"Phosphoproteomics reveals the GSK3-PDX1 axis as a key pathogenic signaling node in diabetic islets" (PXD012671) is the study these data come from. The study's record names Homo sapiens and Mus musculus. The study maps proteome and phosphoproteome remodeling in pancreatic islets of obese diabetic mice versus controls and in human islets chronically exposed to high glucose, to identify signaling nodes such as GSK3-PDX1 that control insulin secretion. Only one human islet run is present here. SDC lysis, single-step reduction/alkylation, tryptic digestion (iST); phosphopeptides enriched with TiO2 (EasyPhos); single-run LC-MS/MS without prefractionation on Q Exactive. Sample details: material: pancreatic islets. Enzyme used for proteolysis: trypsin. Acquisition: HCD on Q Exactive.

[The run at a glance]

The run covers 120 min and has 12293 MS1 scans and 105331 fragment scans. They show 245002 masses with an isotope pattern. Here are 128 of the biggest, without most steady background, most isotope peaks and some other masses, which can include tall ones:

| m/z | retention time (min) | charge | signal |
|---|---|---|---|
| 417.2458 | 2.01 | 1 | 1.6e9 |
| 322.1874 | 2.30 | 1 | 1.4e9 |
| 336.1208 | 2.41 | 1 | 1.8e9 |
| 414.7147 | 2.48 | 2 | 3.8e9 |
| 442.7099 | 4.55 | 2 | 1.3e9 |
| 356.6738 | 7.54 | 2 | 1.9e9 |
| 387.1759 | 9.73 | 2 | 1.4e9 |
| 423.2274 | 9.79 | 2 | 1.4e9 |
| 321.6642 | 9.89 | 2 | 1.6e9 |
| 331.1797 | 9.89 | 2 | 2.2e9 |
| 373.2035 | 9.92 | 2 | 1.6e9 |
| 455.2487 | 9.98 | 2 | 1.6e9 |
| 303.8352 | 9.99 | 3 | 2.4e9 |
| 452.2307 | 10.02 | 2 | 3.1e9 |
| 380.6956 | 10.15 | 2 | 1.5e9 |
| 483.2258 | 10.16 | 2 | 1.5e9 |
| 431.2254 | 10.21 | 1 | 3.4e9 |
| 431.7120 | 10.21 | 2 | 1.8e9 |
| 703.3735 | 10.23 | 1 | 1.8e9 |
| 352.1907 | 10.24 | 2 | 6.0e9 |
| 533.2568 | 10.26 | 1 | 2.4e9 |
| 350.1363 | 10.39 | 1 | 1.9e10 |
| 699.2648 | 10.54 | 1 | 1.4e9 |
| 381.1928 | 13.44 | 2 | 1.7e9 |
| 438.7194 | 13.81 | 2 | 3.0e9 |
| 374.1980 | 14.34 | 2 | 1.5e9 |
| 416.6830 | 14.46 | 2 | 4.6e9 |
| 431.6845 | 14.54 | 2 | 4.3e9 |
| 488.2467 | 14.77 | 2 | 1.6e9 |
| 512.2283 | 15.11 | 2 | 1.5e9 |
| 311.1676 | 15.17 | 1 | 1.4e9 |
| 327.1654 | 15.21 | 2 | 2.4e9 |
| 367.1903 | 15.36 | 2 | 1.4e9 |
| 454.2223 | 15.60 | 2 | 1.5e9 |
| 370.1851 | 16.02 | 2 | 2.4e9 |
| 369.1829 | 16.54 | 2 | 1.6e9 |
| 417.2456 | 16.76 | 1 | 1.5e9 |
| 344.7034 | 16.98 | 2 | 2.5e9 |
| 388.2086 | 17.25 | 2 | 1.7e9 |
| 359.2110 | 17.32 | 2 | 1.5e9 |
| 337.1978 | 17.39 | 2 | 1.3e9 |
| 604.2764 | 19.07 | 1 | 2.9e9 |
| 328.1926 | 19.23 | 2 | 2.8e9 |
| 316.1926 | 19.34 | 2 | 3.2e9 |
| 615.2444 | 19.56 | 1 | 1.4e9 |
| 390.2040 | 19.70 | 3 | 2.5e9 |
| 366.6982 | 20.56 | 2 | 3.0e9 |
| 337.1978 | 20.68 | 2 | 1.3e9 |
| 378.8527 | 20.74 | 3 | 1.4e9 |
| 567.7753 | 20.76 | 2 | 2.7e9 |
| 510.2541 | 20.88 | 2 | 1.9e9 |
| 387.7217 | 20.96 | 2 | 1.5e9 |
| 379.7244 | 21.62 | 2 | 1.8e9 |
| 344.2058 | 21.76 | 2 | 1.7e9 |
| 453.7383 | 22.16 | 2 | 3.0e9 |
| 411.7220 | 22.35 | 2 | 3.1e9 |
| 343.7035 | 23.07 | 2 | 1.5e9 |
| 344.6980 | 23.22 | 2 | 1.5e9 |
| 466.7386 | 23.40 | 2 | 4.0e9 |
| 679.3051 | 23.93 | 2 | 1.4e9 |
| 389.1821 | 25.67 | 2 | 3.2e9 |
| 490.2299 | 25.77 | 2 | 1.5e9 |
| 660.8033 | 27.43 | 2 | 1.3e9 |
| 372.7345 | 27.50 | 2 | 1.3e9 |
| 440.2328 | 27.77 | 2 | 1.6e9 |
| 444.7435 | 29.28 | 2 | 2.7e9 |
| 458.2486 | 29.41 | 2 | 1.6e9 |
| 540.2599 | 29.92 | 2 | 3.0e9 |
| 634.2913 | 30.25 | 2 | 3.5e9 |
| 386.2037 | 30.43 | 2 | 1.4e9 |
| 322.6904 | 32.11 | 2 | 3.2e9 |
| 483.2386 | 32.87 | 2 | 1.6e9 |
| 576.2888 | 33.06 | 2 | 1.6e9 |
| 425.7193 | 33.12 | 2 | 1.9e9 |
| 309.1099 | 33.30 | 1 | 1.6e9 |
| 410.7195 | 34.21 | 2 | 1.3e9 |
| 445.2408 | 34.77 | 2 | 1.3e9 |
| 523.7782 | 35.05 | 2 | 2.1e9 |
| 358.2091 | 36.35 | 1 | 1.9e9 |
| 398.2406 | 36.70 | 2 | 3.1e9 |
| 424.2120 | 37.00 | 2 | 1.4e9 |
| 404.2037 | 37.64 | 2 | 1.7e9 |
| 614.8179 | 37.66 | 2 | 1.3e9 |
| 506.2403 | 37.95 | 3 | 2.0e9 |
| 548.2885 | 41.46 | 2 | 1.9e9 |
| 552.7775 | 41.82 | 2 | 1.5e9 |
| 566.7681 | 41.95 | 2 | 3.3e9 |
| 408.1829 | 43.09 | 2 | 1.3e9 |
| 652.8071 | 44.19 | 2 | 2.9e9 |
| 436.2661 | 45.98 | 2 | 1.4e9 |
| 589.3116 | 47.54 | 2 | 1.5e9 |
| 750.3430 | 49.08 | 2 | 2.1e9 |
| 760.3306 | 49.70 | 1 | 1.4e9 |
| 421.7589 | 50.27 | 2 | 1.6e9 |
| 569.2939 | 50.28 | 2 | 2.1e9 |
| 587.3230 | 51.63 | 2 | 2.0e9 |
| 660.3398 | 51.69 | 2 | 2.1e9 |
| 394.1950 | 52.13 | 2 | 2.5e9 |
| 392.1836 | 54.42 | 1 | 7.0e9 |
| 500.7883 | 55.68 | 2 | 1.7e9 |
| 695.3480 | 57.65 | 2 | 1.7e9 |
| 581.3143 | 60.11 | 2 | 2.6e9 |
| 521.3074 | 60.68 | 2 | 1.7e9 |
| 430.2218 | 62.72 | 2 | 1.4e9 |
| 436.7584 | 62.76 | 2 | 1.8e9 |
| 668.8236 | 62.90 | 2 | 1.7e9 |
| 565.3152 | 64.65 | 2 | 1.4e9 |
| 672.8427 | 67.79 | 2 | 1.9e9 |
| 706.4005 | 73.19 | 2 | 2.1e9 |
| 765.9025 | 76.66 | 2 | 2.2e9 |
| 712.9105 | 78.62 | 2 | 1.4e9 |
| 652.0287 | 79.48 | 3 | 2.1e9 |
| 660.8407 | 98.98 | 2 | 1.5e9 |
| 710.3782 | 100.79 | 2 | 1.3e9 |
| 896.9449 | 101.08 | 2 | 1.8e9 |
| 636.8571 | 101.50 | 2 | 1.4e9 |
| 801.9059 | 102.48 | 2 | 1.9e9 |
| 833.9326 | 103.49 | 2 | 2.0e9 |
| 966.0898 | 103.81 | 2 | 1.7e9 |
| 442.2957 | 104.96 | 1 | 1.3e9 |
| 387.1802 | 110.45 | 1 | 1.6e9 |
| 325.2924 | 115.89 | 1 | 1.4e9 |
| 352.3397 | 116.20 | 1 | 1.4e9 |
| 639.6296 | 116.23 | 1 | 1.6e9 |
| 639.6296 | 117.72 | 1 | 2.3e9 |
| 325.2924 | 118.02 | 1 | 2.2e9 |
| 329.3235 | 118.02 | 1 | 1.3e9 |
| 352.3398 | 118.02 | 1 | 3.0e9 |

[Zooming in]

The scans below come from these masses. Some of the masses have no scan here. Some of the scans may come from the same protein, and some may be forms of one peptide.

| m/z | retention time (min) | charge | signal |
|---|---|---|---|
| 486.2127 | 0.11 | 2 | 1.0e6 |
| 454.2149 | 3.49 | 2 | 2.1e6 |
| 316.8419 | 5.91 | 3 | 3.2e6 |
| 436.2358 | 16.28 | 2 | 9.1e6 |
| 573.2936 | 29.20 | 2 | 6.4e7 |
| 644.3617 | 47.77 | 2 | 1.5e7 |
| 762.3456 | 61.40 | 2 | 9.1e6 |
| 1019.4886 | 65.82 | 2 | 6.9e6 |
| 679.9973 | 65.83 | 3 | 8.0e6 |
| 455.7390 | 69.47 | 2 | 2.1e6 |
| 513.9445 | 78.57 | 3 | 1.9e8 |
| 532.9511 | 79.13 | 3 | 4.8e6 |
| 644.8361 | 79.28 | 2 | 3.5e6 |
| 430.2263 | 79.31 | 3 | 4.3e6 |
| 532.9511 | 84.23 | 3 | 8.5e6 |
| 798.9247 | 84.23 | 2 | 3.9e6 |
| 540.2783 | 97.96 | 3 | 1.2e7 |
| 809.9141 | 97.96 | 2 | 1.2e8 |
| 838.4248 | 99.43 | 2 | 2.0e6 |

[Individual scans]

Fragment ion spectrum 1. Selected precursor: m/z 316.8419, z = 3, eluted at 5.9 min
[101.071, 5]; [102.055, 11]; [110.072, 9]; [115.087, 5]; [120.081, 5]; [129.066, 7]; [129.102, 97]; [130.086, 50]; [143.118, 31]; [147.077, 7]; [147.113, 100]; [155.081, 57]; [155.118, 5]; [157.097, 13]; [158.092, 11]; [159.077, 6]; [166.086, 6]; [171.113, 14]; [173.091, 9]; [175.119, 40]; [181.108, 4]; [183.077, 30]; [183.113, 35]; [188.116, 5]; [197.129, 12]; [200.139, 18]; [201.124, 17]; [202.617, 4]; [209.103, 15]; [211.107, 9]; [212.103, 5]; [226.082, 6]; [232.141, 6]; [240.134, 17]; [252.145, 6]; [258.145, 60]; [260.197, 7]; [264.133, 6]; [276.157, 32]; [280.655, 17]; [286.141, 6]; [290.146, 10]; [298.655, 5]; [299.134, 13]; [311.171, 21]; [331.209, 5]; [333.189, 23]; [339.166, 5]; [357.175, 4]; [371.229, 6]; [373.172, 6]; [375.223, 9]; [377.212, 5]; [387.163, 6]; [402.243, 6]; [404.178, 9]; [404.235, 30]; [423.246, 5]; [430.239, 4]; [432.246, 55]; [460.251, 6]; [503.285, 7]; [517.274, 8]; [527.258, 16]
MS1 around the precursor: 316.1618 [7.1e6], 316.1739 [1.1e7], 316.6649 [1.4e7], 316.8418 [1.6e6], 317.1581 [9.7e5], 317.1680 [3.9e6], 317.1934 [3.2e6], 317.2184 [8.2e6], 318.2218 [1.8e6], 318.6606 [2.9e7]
Interpretation: KKMEGDLK, tentative; alternatively LGSLSGTTGR, doubtful
Matched peaks (best match): 147.113 y1; 129.102 b2(2+); 432.246 y4; 130.086 y1-NH3; 311.171 precursor-NH3(3+); 102.055 imm(E); 375.223 y3; 260.197 y2; 286.141 int(GDL); 188.116 y3(2+)

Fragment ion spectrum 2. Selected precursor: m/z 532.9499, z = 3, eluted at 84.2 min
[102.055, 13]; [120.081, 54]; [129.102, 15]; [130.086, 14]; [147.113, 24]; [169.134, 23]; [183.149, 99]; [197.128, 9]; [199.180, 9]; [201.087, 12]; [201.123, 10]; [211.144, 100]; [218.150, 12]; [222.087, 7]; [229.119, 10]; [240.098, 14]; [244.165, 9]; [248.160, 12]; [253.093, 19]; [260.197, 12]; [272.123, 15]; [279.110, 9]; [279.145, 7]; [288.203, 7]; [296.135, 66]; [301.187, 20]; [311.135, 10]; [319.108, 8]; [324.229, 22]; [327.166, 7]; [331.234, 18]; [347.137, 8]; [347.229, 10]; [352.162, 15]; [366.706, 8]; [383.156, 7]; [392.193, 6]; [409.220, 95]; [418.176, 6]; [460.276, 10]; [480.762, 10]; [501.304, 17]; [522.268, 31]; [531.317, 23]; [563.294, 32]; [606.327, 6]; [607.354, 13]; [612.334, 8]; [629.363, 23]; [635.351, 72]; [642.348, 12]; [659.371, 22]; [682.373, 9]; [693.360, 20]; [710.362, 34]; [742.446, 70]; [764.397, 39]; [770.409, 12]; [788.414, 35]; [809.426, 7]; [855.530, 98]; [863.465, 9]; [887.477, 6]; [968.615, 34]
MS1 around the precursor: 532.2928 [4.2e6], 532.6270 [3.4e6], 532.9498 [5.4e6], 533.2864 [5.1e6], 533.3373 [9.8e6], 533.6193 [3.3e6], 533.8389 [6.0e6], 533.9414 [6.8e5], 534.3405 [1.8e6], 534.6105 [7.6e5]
Interpretation: TH(cam)LPGFVEQAEALK, tentative; alternatively (cam)-THLPGFVEQAEALK, doubtful
Matched peaks (best match): 409.220 b3; 296.135 b2; 120.081 imm(F); 788.414 y7; 710.362 b6; 563.294 b5; 147.113 y1; 531.317 y5; 659.371 y6; 331.234 y3; 129.102 y1-H2O; 272.123 int(AEA); 130.086 y1-NH3; 102.055 imm(E); 642.348 y6-NH3; 260.197 y2; 770.409 y7-H2O; 460.276 y4; 809.426 b7; 887.477 y8

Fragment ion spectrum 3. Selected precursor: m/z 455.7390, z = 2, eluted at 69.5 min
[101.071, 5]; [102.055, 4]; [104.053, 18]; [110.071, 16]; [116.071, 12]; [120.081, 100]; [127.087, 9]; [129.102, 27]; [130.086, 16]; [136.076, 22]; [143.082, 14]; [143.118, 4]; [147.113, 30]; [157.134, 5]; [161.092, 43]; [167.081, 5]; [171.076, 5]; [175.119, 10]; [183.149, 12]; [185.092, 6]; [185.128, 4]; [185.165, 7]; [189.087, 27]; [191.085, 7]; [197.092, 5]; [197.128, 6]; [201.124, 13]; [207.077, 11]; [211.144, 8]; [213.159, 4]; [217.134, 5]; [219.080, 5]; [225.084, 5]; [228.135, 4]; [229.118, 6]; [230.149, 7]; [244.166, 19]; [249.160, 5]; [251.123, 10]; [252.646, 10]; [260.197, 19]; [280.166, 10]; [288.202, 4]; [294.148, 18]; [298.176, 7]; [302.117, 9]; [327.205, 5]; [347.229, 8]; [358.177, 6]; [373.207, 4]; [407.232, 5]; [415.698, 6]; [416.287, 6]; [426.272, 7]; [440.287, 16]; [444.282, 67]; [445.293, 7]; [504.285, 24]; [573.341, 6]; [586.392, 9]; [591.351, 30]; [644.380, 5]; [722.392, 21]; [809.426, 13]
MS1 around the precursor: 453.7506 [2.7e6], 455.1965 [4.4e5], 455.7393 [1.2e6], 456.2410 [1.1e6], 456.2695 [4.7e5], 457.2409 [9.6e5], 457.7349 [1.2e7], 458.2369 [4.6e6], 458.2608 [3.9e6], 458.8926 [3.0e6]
Interpretation: TSMFPSLK, confident
Matched peaks: 120.081 imm(F); 444.282 y4; 161.092 a2; 147.113 y1; 591.351 y5; 129.102 y1-H2O; 189.087 b2; 722.392 y6; 260.197 y2; 104.053 imm(M); 130.086 y1-NH3; 201.124 int(SL); 809.426 y7; 280.166 int(PSL-H2O); 302.117 b3-H2O; 347.229 y3; 298.176 int(PSL); 191.085 int(SM-CO); 426.272 y4-H2O; 185.092 int(PS); 573.341 y5-H2O; 219.080 int(SM); 167.081 int(PS-H2O); 171.076 b2-H2O

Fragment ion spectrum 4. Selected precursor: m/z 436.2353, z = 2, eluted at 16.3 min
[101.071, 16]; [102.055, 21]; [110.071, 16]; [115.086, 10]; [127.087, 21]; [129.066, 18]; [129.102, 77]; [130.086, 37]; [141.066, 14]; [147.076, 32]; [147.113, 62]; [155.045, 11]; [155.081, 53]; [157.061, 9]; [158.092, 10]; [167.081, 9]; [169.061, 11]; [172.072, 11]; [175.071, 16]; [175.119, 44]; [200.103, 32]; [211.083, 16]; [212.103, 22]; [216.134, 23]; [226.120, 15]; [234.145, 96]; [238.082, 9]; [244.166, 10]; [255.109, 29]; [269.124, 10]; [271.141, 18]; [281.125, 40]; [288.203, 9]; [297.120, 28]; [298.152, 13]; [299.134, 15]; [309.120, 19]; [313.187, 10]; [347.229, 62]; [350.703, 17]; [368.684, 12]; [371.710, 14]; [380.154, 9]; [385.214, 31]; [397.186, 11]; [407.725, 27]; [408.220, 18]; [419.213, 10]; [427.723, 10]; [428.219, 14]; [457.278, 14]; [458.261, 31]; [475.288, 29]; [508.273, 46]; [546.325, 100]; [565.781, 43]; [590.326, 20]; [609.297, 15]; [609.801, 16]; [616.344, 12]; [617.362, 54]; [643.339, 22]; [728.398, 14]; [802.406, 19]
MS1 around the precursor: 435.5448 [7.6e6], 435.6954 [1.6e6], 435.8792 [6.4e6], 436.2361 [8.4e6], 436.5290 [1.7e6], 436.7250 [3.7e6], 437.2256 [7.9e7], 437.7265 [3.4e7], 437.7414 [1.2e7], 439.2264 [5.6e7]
Interpretation: GNT(-h2o)AAQLSK, fairly confident
Matched peaks: 546.325 y5; 234.145 y2; 129.102 y1-H2O; 147.113 y1; 347.229 y3; 617.362 y6; 155.081 int(T(-h2o)A); 130.086 y1-NH3; 200.103 int(AQ); 458.261 y4-NH3; 475.288 y4; 255.109 b3; 407.725 y8(2+); 216.134 y2-H2O; 127.087 int(T(-h2o)A-CO); 309.120 b4-NH3; 271.141 int(AAQ); 350.703 y7(2+); 101.071 imm(Q); 226.120 int(T(-h2o)AA); 457.278 y4-H2O; 172.072 b2; 397.186 b5; 155.045 b2-NH3; 313.187 int(AQL); 427.723 precursor-NH3(2+); 269.124 int(NT(-h2o)A); 238.082 b3-NH3; 380.154 b5-NH3

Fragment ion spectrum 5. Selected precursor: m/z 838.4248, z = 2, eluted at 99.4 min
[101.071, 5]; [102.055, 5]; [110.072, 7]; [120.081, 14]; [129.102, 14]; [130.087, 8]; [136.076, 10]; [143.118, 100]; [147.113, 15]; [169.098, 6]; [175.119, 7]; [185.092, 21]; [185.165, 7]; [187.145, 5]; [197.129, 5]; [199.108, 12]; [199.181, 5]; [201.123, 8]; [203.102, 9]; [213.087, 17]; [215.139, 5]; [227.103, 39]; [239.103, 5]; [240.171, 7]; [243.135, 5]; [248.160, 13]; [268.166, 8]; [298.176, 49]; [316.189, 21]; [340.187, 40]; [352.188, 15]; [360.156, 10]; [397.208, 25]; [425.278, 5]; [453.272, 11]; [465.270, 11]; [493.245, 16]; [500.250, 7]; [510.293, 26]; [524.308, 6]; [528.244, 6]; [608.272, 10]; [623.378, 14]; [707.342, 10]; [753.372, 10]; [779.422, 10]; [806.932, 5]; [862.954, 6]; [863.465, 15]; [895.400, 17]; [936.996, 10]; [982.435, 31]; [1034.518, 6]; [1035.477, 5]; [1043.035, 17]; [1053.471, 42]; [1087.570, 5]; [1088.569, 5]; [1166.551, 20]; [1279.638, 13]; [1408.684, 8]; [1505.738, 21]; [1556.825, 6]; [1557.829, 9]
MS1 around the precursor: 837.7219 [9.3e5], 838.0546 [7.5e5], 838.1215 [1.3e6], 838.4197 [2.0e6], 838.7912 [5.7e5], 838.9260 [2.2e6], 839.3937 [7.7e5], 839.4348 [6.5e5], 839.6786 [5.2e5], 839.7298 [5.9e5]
Interpretation: (cam)-IPELLASGMVDNMTK, fairly confident
Matched peaks: 143.118 a1; 1053.471 y10; 340.187 int(PEL); 227.103 int(PE); 982.435 y9; 510.293 b4; 397.208 b3; 1505.738 y14; 1166.551 y11; 895.400 y8; 493.245 y4; 147.113 y1; 129.102 y1-H2O; 623.378 b5; 1279.638 y12; 248.160 y2; 199.108 int(PE-CO); 453.272 int(PELL); 753.372 y14(2+); 608.272 y5; 707.342 y6; 268.166 b2; 1408.684 y13; 130.087 y1-NH3; 240.171 a2; 524.308 int(PELLA); 102.055 imm(E); 215.139 int(EL-CO); 243.135 int(EL)

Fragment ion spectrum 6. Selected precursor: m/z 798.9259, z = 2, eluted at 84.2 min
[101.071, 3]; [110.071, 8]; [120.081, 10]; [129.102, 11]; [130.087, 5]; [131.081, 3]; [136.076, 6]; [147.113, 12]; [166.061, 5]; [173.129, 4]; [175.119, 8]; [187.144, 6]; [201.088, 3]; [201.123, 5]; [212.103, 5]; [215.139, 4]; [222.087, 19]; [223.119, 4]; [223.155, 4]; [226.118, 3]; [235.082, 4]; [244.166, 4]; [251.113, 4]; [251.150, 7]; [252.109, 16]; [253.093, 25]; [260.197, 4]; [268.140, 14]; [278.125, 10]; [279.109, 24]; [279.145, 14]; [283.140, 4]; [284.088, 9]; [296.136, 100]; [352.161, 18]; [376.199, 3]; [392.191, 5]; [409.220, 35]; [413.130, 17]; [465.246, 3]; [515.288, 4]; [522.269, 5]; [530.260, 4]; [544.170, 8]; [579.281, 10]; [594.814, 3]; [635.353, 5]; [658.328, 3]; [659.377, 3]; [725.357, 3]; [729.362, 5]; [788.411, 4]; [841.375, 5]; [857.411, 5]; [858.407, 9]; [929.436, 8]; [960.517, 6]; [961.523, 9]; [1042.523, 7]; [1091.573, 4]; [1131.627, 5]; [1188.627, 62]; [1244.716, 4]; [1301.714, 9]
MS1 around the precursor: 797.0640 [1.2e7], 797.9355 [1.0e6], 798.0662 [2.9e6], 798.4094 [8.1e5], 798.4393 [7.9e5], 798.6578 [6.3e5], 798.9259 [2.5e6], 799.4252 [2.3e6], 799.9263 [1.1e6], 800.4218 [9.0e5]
Interpretation: (cam)-THLPGFVEQAEALK, tentative; alternatively TH(cam)LPGFVEQAEALK, doubtful
Matched peaks (best match): 296.136 b2; 1188.627 y11; 409.220 b3; 268.140 a2; 147.113 y1; 129.102 y1-H2O; 278.125 b2-H2O; 120.081 imm(F); 1301.714 y12; 110.071 imm(H); 251.150 int(HL); 130.087 y1-NH3; 223.155 int(HL-CO); 530.260 int(PGFVE); 788.411 y7; 1091.573 y10; 260.197 y2; 659.377 y6; 201.088 int(AE); 131.081 a1; 101.071 imm(Q); 594.814 y11(2+)

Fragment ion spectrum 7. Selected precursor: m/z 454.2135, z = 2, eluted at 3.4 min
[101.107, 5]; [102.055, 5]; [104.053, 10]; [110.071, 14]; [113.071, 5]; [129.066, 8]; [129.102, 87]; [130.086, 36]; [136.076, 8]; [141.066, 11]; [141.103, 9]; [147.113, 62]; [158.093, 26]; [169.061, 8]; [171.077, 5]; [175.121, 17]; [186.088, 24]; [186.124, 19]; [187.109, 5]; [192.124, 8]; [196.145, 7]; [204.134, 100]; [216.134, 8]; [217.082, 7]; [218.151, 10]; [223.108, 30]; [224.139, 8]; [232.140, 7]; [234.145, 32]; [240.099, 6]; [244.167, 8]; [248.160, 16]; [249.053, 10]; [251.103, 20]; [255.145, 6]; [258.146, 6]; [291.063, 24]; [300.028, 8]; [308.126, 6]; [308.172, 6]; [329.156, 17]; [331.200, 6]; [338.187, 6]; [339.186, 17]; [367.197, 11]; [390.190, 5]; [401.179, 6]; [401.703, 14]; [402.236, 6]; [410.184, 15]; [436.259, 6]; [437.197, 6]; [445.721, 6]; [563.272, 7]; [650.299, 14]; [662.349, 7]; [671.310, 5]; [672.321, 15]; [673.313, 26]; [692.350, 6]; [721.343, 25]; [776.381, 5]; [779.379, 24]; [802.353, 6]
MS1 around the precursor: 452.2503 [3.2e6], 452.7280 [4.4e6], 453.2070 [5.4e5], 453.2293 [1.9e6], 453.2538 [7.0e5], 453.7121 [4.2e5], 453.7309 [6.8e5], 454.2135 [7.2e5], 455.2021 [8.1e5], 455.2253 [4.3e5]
Interpretation: NAASSEEAK isolated at M+1, confident
Matched peaks: 129.102 y1-H2O; 147.113 y1; 130.086 y1-NH3; 158.093 a2; 721.343 y7; 186.088 b2; 650.299 y6; 218.151 y2; 169.061 b2-NH3; 563.272 y5; 240.099 b3-NH3; 101.107 imm(K); 102.055 imm(E)

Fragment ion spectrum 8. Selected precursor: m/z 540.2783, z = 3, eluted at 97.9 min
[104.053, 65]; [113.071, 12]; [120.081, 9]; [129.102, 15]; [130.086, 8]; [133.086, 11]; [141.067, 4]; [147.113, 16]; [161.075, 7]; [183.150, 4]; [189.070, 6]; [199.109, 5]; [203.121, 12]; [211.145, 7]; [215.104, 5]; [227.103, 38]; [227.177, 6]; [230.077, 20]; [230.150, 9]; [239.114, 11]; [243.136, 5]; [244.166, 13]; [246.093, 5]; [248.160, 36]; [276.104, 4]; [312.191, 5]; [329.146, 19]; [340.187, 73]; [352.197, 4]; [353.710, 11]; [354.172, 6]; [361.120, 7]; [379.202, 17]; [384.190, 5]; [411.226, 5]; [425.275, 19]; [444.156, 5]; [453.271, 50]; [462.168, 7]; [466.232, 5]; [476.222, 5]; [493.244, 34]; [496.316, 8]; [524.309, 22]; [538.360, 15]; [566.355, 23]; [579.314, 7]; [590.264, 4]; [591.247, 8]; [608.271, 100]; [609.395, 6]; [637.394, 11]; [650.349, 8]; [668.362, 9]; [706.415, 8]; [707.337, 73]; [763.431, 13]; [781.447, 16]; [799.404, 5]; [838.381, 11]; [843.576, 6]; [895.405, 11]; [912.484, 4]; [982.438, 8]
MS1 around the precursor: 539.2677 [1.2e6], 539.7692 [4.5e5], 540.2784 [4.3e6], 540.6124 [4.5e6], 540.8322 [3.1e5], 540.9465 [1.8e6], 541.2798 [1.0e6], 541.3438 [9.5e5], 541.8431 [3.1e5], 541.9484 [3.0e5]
Against scan 5, the neutral mass is about 57.02 Da lighter. Shared peaks include that scan's y1, y2, y4, y5, y6, y8 and y9. Moved by the same mass: that scan's b2 to 211.145, b3 to 340.187, b4 to 453.271, b5 to 566.355.
Interpretation: IPELLASGMVDNMTK, confident
Matched peaks: 608.271 y5; 707.337 y6; 340.187 b3; 104.053 imm(M); 453.271 b4; 227.103 int(PE); 248.160 y2; 493.244 y4; 566.355 b5; 524.309 int(PELLA); 230.077 int(DN); 329.146 int(VDN); 425.275 a4; 379.202 y3; 781.447 b8; 147.113 y1; 538.360 a5; 129.102 y1-H2O; 763.431 b8-H2O; 838.381 y7; 895.405 y8; 637.394 b6; 230.150 y2-H2O; 706.415 b7-H2O; 130.086 y1-NH3; 982.438 y9; 591.247 y5-NH3; 161.075 int(GM-CO); 361.120 int(DNM); 211.145 b2; 462.168 int(DNMT); 189.070 int(GM); 227.177 int(LL); 609.395 a6; 354.172 y6(2+); 246.093 int(NM); 215.104 int(VD); 199.109 int(PE-CO); 476.222 y4-NH3; 243.136 int(EL); 312.191 a3; 590.264 y5-H2O; 183.150 a2; 912.484 b9

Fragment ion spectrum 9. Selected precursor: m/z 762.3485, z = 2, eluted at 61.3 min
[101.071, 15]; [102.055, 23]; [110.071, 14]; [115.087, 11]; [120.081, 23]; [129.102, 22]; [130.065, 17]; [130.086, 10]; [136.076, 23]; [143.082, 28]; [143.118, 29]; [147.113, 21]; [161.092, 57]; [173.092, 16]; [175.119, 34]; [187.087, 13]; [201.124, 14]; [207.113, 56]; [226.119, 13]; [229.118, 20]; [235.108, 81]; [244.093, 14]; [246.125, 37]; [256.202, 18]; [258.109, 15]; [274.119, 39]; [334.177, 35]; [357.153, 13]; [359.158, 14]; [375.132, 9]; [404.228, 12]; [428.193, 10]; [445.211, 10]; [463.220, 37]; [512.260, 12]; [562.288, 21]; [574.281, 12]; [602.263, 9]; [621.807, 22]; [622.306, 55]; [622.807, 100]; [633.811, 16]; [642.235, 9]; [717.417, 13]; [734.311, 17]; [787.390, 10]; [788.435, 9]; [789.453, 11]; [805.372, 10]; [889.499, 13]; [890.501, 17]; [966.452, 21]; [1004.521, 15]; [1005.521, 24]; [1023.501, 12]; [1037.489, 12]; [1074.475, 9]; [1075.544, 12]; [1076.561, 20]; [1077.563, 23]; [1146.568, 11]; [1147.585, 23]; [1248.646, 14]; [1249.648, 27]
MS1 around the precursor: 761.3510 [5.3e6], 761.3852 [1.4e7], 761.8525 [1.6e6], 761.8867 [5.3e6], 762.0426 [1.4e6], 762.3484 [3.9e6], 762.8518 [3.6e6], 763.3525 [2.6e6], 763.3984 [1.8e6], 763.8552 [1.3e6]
Interpretation: SFVEVNEEGTEAAAA, fairly confident
Matched peaks: 235.108 b2; 161.092 y2; 207.113 a2; 463.220 b4; 334.177 b3; 143.082 y2-H2O; 102.055 imm(E); 120.081 imm(F); 562.288 b5; 359.158 int(GTEA); 805.372 b7; 445.211 b4-H2O; 1074.475 b10-H2O

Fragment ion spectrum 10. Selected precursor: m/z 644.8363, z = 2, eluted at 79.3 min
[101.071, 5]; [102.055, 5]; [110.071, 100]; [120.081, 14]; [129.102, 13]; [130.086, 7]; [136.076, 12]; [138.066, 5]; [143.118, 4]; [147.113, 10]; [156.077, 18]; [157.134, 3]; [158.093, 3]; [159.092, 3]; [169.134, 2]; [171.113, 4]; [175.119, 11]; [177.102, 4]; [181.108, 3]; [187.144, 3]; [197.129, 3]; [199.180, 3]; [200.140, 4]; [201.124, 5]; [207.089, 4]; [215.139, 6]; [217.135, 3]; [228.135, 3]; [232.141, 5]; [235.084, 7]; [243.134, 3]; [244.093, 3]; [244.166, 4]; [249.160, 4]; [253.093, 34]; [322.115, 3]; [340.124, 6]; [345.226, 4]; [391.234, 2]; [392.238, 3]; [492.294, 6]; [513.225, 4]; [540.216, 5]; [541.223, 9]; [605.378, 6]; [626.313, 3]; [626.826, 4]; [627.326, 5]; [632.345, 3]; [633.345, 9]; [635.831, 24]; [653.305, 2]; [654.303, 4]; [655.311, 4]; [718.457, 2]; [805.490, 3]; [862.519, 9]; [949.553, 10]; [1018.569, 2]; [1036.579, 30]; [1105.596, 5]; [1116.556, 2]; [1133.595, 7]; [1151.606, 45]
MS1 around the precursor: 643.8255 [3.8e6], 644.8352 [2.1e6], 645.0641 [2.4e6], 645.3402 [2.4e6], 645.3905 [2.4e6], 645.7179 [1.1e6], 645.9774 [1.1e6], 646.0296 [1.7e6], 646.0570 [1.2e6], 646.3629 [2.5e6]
Interpretation: HN(deam)SSGSILFLGR, confident
Matched peaks: 110.071 imm(H); 1151.606 y11; 253.093 b2; 1036.579 y10; 635.831 precursor-H2O(2+); 120.081 imm(F); 175.119 y1; 949.553 y9; 862.519 y8; 1133.595 y11-H2O; 235.084 b2-H2O; 605.378 y5; 340.124 b3; 492.294 y4; 201.124 int(SI); 232.141 y2; 171.113 int(LG); 345.226 y3; 143.118 int(LG-CO); 322.115 b3-H2O; 158.093 y1-NH3; 805.490 y7; 1018.569 y10-H2O; 718.457 y6

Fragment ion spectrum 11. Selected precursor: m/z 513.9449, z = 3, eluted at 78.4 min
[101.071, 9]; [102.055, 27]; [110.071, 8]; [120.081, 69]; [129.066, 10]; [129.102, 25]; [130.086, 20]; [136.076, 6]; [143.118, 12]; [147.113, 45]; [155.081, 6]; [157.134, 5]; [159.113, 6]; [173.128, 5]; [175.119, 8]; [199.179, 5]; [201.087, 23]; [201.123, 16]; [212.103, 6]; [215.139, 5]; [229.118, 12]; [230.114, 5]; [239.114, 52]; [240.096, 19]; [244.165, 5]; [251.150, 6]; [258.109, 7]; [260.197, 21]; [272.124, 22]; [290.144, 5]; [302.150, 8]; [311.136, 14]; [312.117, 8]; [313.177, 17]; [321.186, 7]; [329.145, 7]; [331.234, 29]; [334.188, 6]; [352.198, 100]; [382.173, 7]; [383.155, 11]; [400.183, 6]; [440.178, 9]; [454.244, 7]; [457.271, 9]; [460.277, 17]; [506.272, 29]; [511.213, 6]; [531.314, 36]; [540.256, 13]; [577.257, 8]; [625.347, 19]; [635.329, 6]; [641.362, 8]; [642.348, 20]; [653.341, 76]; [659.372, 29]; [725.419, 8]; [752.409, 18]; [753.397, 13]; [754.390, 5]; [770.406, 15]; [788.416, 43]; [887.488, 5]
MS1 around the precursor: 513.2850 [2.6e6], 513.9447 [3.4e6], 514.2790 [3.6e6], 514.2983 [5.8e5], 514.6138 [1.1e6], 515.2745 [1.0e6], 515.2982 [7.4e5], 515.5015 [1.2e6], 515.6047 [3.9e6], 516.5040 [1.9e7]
Interpretation: THLPGFVEQAEALK, confident
Matched peaks: 352.198 b3; 653.341 b6; 120.081 imm(F); 239.114 b2; 147.113 y1; 788.416 y7; 531.314 y5; 506.272 b5; 659.372 y6; 331.234 y3; 102.055 imm(E); 129.102 y1-H2O; 201.087 int(AE); 272.124 int(AEA); 260.197 y2; 642.348 y6-NH3; 130.086 y1-NH3; 240.096 int(EQ-H2O); 625.347 a6; 752.409 b7; 460.277 y4; 201.123 int(VE-CO); 770.406 y7-H2O; 311.136 int(EQA-H2O); 229.118 int(VE); 101.071 imm(Q); 641.362 y6-H2O; 302.150 int(PGF); 110.071 imm(H); 329.145 int(EQA); 258.109 int(EQ); 321.186 y6-H2O(2+); 155.081 int(PG); 635.329 b6-H2O; 400.183 int(QAEA); 251.150 int(HL); 334.188 b3-H2O; 887.488 y8; 230.114 int(EQ-CO)

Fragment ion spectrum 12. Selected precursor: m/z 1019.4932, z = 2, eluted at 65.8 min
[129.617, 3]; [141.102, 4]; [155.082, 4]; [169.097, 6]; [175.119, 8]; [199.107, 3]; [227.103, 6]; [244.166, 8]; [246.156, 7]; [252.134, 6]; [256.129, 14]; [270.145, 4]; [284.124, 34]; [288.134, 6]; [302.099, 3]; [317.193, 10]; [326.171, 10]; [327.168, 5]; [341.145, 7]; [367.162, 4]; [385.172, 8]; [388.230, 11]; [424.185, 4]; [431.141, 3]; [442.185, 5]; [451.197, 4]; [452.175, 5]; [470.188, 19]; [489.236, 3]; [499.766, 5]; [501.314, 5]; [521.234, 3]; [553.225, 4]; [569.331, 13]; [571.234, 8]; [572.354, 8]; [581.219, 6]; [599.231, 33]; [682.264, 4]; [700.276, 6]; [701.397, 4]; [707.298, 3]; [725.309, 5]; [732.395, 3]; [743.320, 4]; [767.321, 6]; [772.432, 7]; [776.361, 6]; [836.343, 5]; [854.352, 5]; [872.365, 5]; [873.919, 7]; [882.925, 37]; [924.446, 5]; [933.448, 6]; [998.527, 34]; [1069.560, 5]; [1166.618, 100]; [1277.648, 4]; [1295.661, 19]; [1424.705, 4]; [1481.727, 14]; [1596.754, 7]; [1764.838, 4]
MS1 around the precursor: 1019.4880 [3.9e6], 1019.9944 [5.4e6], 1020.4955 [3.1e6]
Interpretation: ATTPADGEEPAPEAEALAAAR, confident
Matched peaks: 1166.618 y12; 882.925 y18(2+); 998.527 y10; 284.124 int(PAD); 599.231 int(PADGEE); 1295.661 y13; 470.188 int(PADGE); 1481.727 y15; 256.129 b3-H2O; 388.230 y4; 317.193 y3; 572.354 y6; 385.172 int(TPAD); 175.119 y1; 772.432 y8; 246.156 y2; 873.919 y18-H2O(2+); 1596.754 y16; 341.145 int(PADG); 933.448 y19(2+); 169.097 int(PA); 252.134 int(TPA-H2O); 227.103 int(EP); 872.365 b9; 924.446 y19-H2O(2+); 1069.560 y11; 854.352 b9-H2O; 725.309 b8-H2O; 499.766 y10(2+); 501.314 y5; 1424.705 y14; 1277.648 y13-H2O; 270.145 int(TPA); 141.102 int(PA-CO); 155.082 b2-H2O; 743.320 b8; 701.397 y7; 1764.838 y18; 431.141 int(DGEE); 199.107 int(TP); 302.099 int(DGE)

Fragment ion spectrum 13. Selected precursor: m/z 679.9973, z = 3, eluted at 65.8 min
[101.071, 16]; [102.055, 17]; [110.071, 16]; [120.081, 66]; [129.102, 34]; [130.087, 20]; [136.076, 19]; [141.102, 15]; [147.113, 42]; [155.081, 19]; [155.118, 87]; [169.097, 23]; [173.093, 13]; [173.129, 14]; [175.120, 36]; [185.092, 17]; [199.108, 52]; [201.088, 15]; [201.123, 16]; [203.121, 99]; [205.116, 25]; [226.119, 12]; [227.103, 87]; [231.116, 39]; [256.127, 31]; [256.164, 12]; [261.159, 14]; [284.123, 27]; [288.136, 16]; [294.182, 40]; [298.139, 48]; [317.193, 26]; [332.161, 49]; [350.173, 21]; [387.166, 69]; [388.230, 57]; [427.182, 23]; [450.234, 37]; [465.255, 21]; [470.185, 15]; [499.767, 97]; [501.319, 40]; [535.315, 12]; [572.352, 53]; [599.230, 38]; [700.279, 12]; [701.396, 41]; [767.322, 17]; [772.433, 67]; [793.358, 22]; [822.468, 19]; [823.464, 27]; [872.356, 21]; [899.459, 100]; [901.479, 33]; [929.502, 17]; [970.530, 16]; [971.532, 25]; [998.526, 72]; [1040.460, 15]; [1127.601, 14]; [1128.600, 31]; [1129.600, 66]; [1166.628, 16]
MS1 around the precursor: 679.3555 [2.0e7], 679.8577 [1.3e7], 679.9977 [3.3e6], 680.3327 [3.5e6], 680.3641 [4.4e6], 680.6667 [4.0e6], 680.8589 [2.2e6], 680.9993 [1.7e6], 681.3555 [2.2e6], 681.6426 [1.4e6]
The same neutral mass as scan 12, at another charge and at about the same time. Recurring here: that scan's y4, y5, y6, y7, y8, y10, y10(2+) and y12.
Interpretation: ATTPADGEEPAPEAEALAAAR, confident
Matched peaks: 499.767 y10(2+); 998.526 y10; 772.433 y8; 388.230 y4; 572.352 y6; 298.139 int(EPA); 701.396 y7; 501.319 y5; 599.230 int(PADGEE); 175.120 y1; 901.479 y9; 256.127 b3-H2O; 284.123 int(PAD); 317.193 y3; 427.182 int(EEPA); 872.356 b9; 155.081 b2-H2O; 102.055 imm(E); 1166.628 y12; 1040.460 b11; 173.093 b2; 256.164 int(ALA)

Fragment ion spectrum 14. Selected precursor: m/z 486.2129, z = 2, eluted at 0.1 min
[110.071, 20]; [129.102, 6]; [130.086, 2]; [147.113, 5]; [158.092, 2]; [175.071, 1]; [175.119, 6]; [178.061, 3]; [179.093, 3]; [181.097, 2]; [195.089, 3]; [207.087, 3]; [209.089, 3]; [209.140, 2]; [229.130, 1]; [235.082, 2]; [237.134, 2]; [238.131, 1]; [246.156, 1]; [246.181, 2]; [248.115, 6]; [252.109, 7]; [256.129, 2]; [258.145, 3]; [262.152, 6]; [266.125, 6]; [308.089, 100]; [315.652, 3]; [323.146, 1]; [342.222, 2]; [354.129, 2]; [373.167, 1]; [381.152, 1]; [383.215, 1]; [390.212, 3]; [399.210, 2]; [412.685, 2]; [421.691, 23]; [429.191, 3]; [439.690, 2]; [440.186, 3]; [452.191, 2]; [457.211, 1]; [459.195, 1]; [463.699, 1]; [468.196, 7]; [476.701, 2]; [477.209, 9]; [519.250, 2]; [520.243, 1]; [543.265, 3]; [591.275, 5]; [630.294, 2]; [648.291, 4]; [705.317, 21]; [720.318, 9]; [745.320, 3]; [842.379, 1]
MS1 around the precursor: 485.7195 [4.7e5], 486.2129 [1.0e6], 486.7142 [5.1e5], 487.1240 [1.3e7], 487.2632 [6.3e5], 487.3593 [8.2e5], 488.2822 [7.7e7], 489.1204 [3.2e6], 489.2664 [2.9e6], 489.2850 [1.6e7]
Interpretation: EPDSGSHSR, confident
Matched peaks: 421.691 y8(2+); 110.071 imm(H); 477.209 precursor-H2O(2+); 175.119 y1; 262.152 y2; 315.652 y6(2+); 209.089 b2-H2O; 543.265 y5; 745.320 y7; 399.210 y3; 158.092 y1-NH3; 630.294 y6; 412.685 y8-H2O(2+); 842.379 y8; 373.167 y7(2+)

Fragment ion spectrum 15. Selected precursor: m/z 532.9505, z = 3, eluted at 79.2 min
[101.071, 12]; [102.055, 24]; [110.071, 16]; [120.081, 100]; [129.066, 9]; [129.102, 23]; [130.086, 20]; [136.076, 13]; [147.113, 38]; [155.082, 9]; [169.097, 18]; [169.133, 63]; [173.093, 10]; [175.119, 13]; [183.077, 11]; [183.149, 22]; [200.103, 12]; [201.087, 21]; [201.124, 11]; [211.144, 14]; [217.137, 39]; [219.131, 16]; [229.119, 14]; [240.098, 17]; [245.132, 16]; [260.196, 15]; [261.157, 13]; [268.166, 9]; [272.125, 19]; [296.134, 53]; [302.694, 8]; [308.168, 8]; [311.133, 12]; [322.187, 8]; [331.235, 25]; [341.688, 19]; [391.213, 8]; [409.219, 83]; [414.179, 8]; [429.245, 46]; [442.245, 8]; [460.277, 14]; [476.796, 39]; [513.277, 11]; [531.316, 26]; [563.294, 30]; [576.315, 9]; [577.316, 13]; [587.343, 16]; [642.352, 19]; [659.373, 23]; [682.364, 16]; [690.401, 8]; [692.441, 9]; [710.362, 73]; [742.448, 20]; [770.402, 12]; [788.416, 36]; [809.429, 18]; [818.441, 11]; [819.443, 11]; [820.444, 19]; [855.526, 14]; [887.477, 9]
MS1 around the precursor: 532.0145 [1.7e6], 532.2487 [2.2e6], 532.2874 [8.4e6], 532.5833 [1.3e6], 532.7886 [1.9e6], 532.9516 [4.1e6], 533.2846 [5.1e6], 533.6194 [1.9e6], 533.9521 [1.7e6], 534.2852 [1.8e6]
Interpretation: TH(cam)LPGFVEQAEALK, tentative; alternatively (cam)-THLPGFVEQAEALK, doubtful
Matched peaks (best match): 120.081 imm(F); 409.219 b3; 710.362 b6; 296.134 b2; 147.113 y1; 788.416 y7; 563.294 b5; 531.316 y5; 331.235 y3; 102.055 imm(E); 129.102 y1-H2O; 659.373 y6; 183.149 int(LP-CO); 201.087 int(AE); 130.086 y1-NH3; 272.125 int(AEA); 642.352 y6-NH3; 809.429 b7; 110.071 imm(H); 682.364 a6; 260.196 y2; 460.277 y4; 211.144 int(LP); 229.119 int(VE); 200.103 int(QA); 770.402 y7-H2O; 101.071 imm(Q); 201.124 int(VE-CO); 183.077 int(AE-H2O); 173.093 int(AE-CO); 887.477 y8; 268.166 int(LPG); 155.082 int(PG); 391.213 b3-H2O

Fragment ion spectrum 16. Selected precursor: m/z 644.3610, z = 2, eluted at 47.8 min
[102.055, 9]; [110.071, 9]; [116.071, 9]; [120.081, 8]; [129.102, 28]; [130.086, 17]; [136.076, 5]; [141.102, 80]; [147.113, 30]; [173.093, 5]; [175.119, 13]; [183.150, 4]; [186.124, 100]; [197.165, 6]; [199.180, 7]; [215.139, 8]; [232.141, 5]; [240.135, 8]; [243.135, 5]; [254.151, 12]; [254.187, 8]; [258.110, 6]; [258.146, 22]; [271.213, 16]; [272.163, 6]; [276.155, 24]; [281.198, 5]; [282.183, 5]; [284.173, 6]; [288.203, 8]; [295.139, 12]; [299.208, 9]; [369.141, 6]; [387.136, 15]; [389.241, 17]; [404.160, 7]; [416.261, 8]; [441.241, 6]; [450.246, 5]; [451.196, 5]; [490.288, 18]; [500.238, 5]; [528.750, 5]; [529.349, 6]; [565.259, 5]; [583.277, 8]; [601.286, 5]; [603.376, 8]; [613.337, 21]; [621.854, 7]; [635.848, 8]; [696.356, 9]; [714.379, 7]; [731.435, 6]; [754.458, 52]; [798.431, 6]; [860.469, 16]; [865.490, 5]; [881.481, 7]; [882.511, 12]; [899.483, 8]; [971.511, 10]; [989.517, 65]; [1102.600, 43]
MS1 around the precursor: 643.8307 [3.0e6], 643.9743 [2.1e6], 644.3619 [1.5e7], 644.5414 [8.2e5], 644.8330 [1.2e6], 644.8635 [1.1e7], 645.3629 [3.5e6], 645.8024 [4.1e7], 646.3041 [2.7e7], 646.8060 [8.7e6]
Interpretation: (cam)-KIEEQLTLEK, fairly confident
Matched peaks: 186.124 b1; 989.517 y8; 1102.600 y9; 147.113 y1; 129.102 y1-H2O; 276.155 y2; 258.146 y2-H2O; 490.288 y4; 389.241 y3; 130.086 y1-NH3; 271.213 a2; 860.469 y7; 971.511 y8-H2O; 299.208 b2; 102.055 imm(E); 635.848 precursor-NH3(2+); 603.376 y5; 215.139 int(LT); 899.483 b7; 881.481 b7-H2O; 798.431 b6; 258.110 int(EQ); 441.241 b7-H2O(2+); 731.435 y6; 281.198 b2-H2O; 243.135 int(IE); 500.238 int(IEEQ); 282.183 b2-NH3; 450.246 b7(2+)

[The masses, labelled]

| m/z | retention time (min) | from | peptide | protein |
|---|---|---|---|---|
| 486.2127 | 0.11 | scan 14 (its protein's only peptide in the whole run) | EPDSGSHSR | WWTR1 (rests on one peptide) |
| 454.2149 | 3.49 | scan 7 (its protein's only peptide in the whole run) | NAASSEEAK isolated at M+1 | CUX1 (rests on one peptide) |
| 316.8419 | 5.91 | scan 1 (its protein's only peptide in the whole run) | KKMEGDLK (uncertain) | Myh15, if the peptide is right (rests on one peptide) |
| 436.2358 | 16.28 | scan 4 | GNT(-h2o)AAQLSK | SERPINB1 |
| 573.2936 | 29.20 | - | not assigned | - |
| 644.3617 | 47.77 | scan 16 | (cam)-KIEEQLTLEK | SERPINB1 |
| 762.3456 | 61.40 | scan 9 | SFVEVNEEGTEAAAA | SERPINB1 (or a close relative) |
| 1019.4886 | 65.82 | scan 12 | ATTPADGEEPAPEAEALAAAR | TP53RK |
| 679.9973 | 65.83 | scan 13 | ATTPADGEEPAPEAEALAAAR | TP53RK |
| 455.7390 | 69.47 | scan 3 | TSMFPSLK | TBCE |
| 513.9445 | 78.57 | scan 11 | THLPGFVEQAEALK | PRDX5 |
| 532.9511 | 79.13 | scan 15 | TH(cam)LPGFVEQAEALK (only a guess) | PRDX5, if the peptide is right |
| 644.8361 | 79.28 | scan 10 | HN(deam)SSGSILFLGR | SERPINB1 |
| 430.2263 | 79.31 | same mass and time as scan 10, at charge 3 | HN(deam)SSGSILFLGR | SERPINB1 |
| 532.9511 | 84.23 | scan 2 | TH(cam)LPGFVEQAEALK (only a guess) | PRDX5, if the peptide is right |
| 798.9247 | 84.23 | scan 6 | (cam)-THLPGFVEQAEALK (uncertain) | PRDX5, if the peptide is right |
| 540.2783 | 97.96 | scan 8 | IPELLASGMVDNMTK | SERPINB1 |
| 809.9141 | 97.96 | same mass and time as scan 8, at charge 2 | IPELLASGMVDNMTK | SERPINB1 |
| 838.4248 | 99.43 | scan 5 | (cam)-IPELLASGMVDNMTK | SERPINB1 |

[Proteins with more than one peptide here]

- Scans 4, 5, 8, 9, 10 and 16: 5 peptides of Leukocyte elastase inhibitor (SERPINB1, P30740). These scans cover residues 48-56, 144-158, 245-254, 322-336 and 364-375 of its 379 residues. 1 of the peptides could also come from a close relative.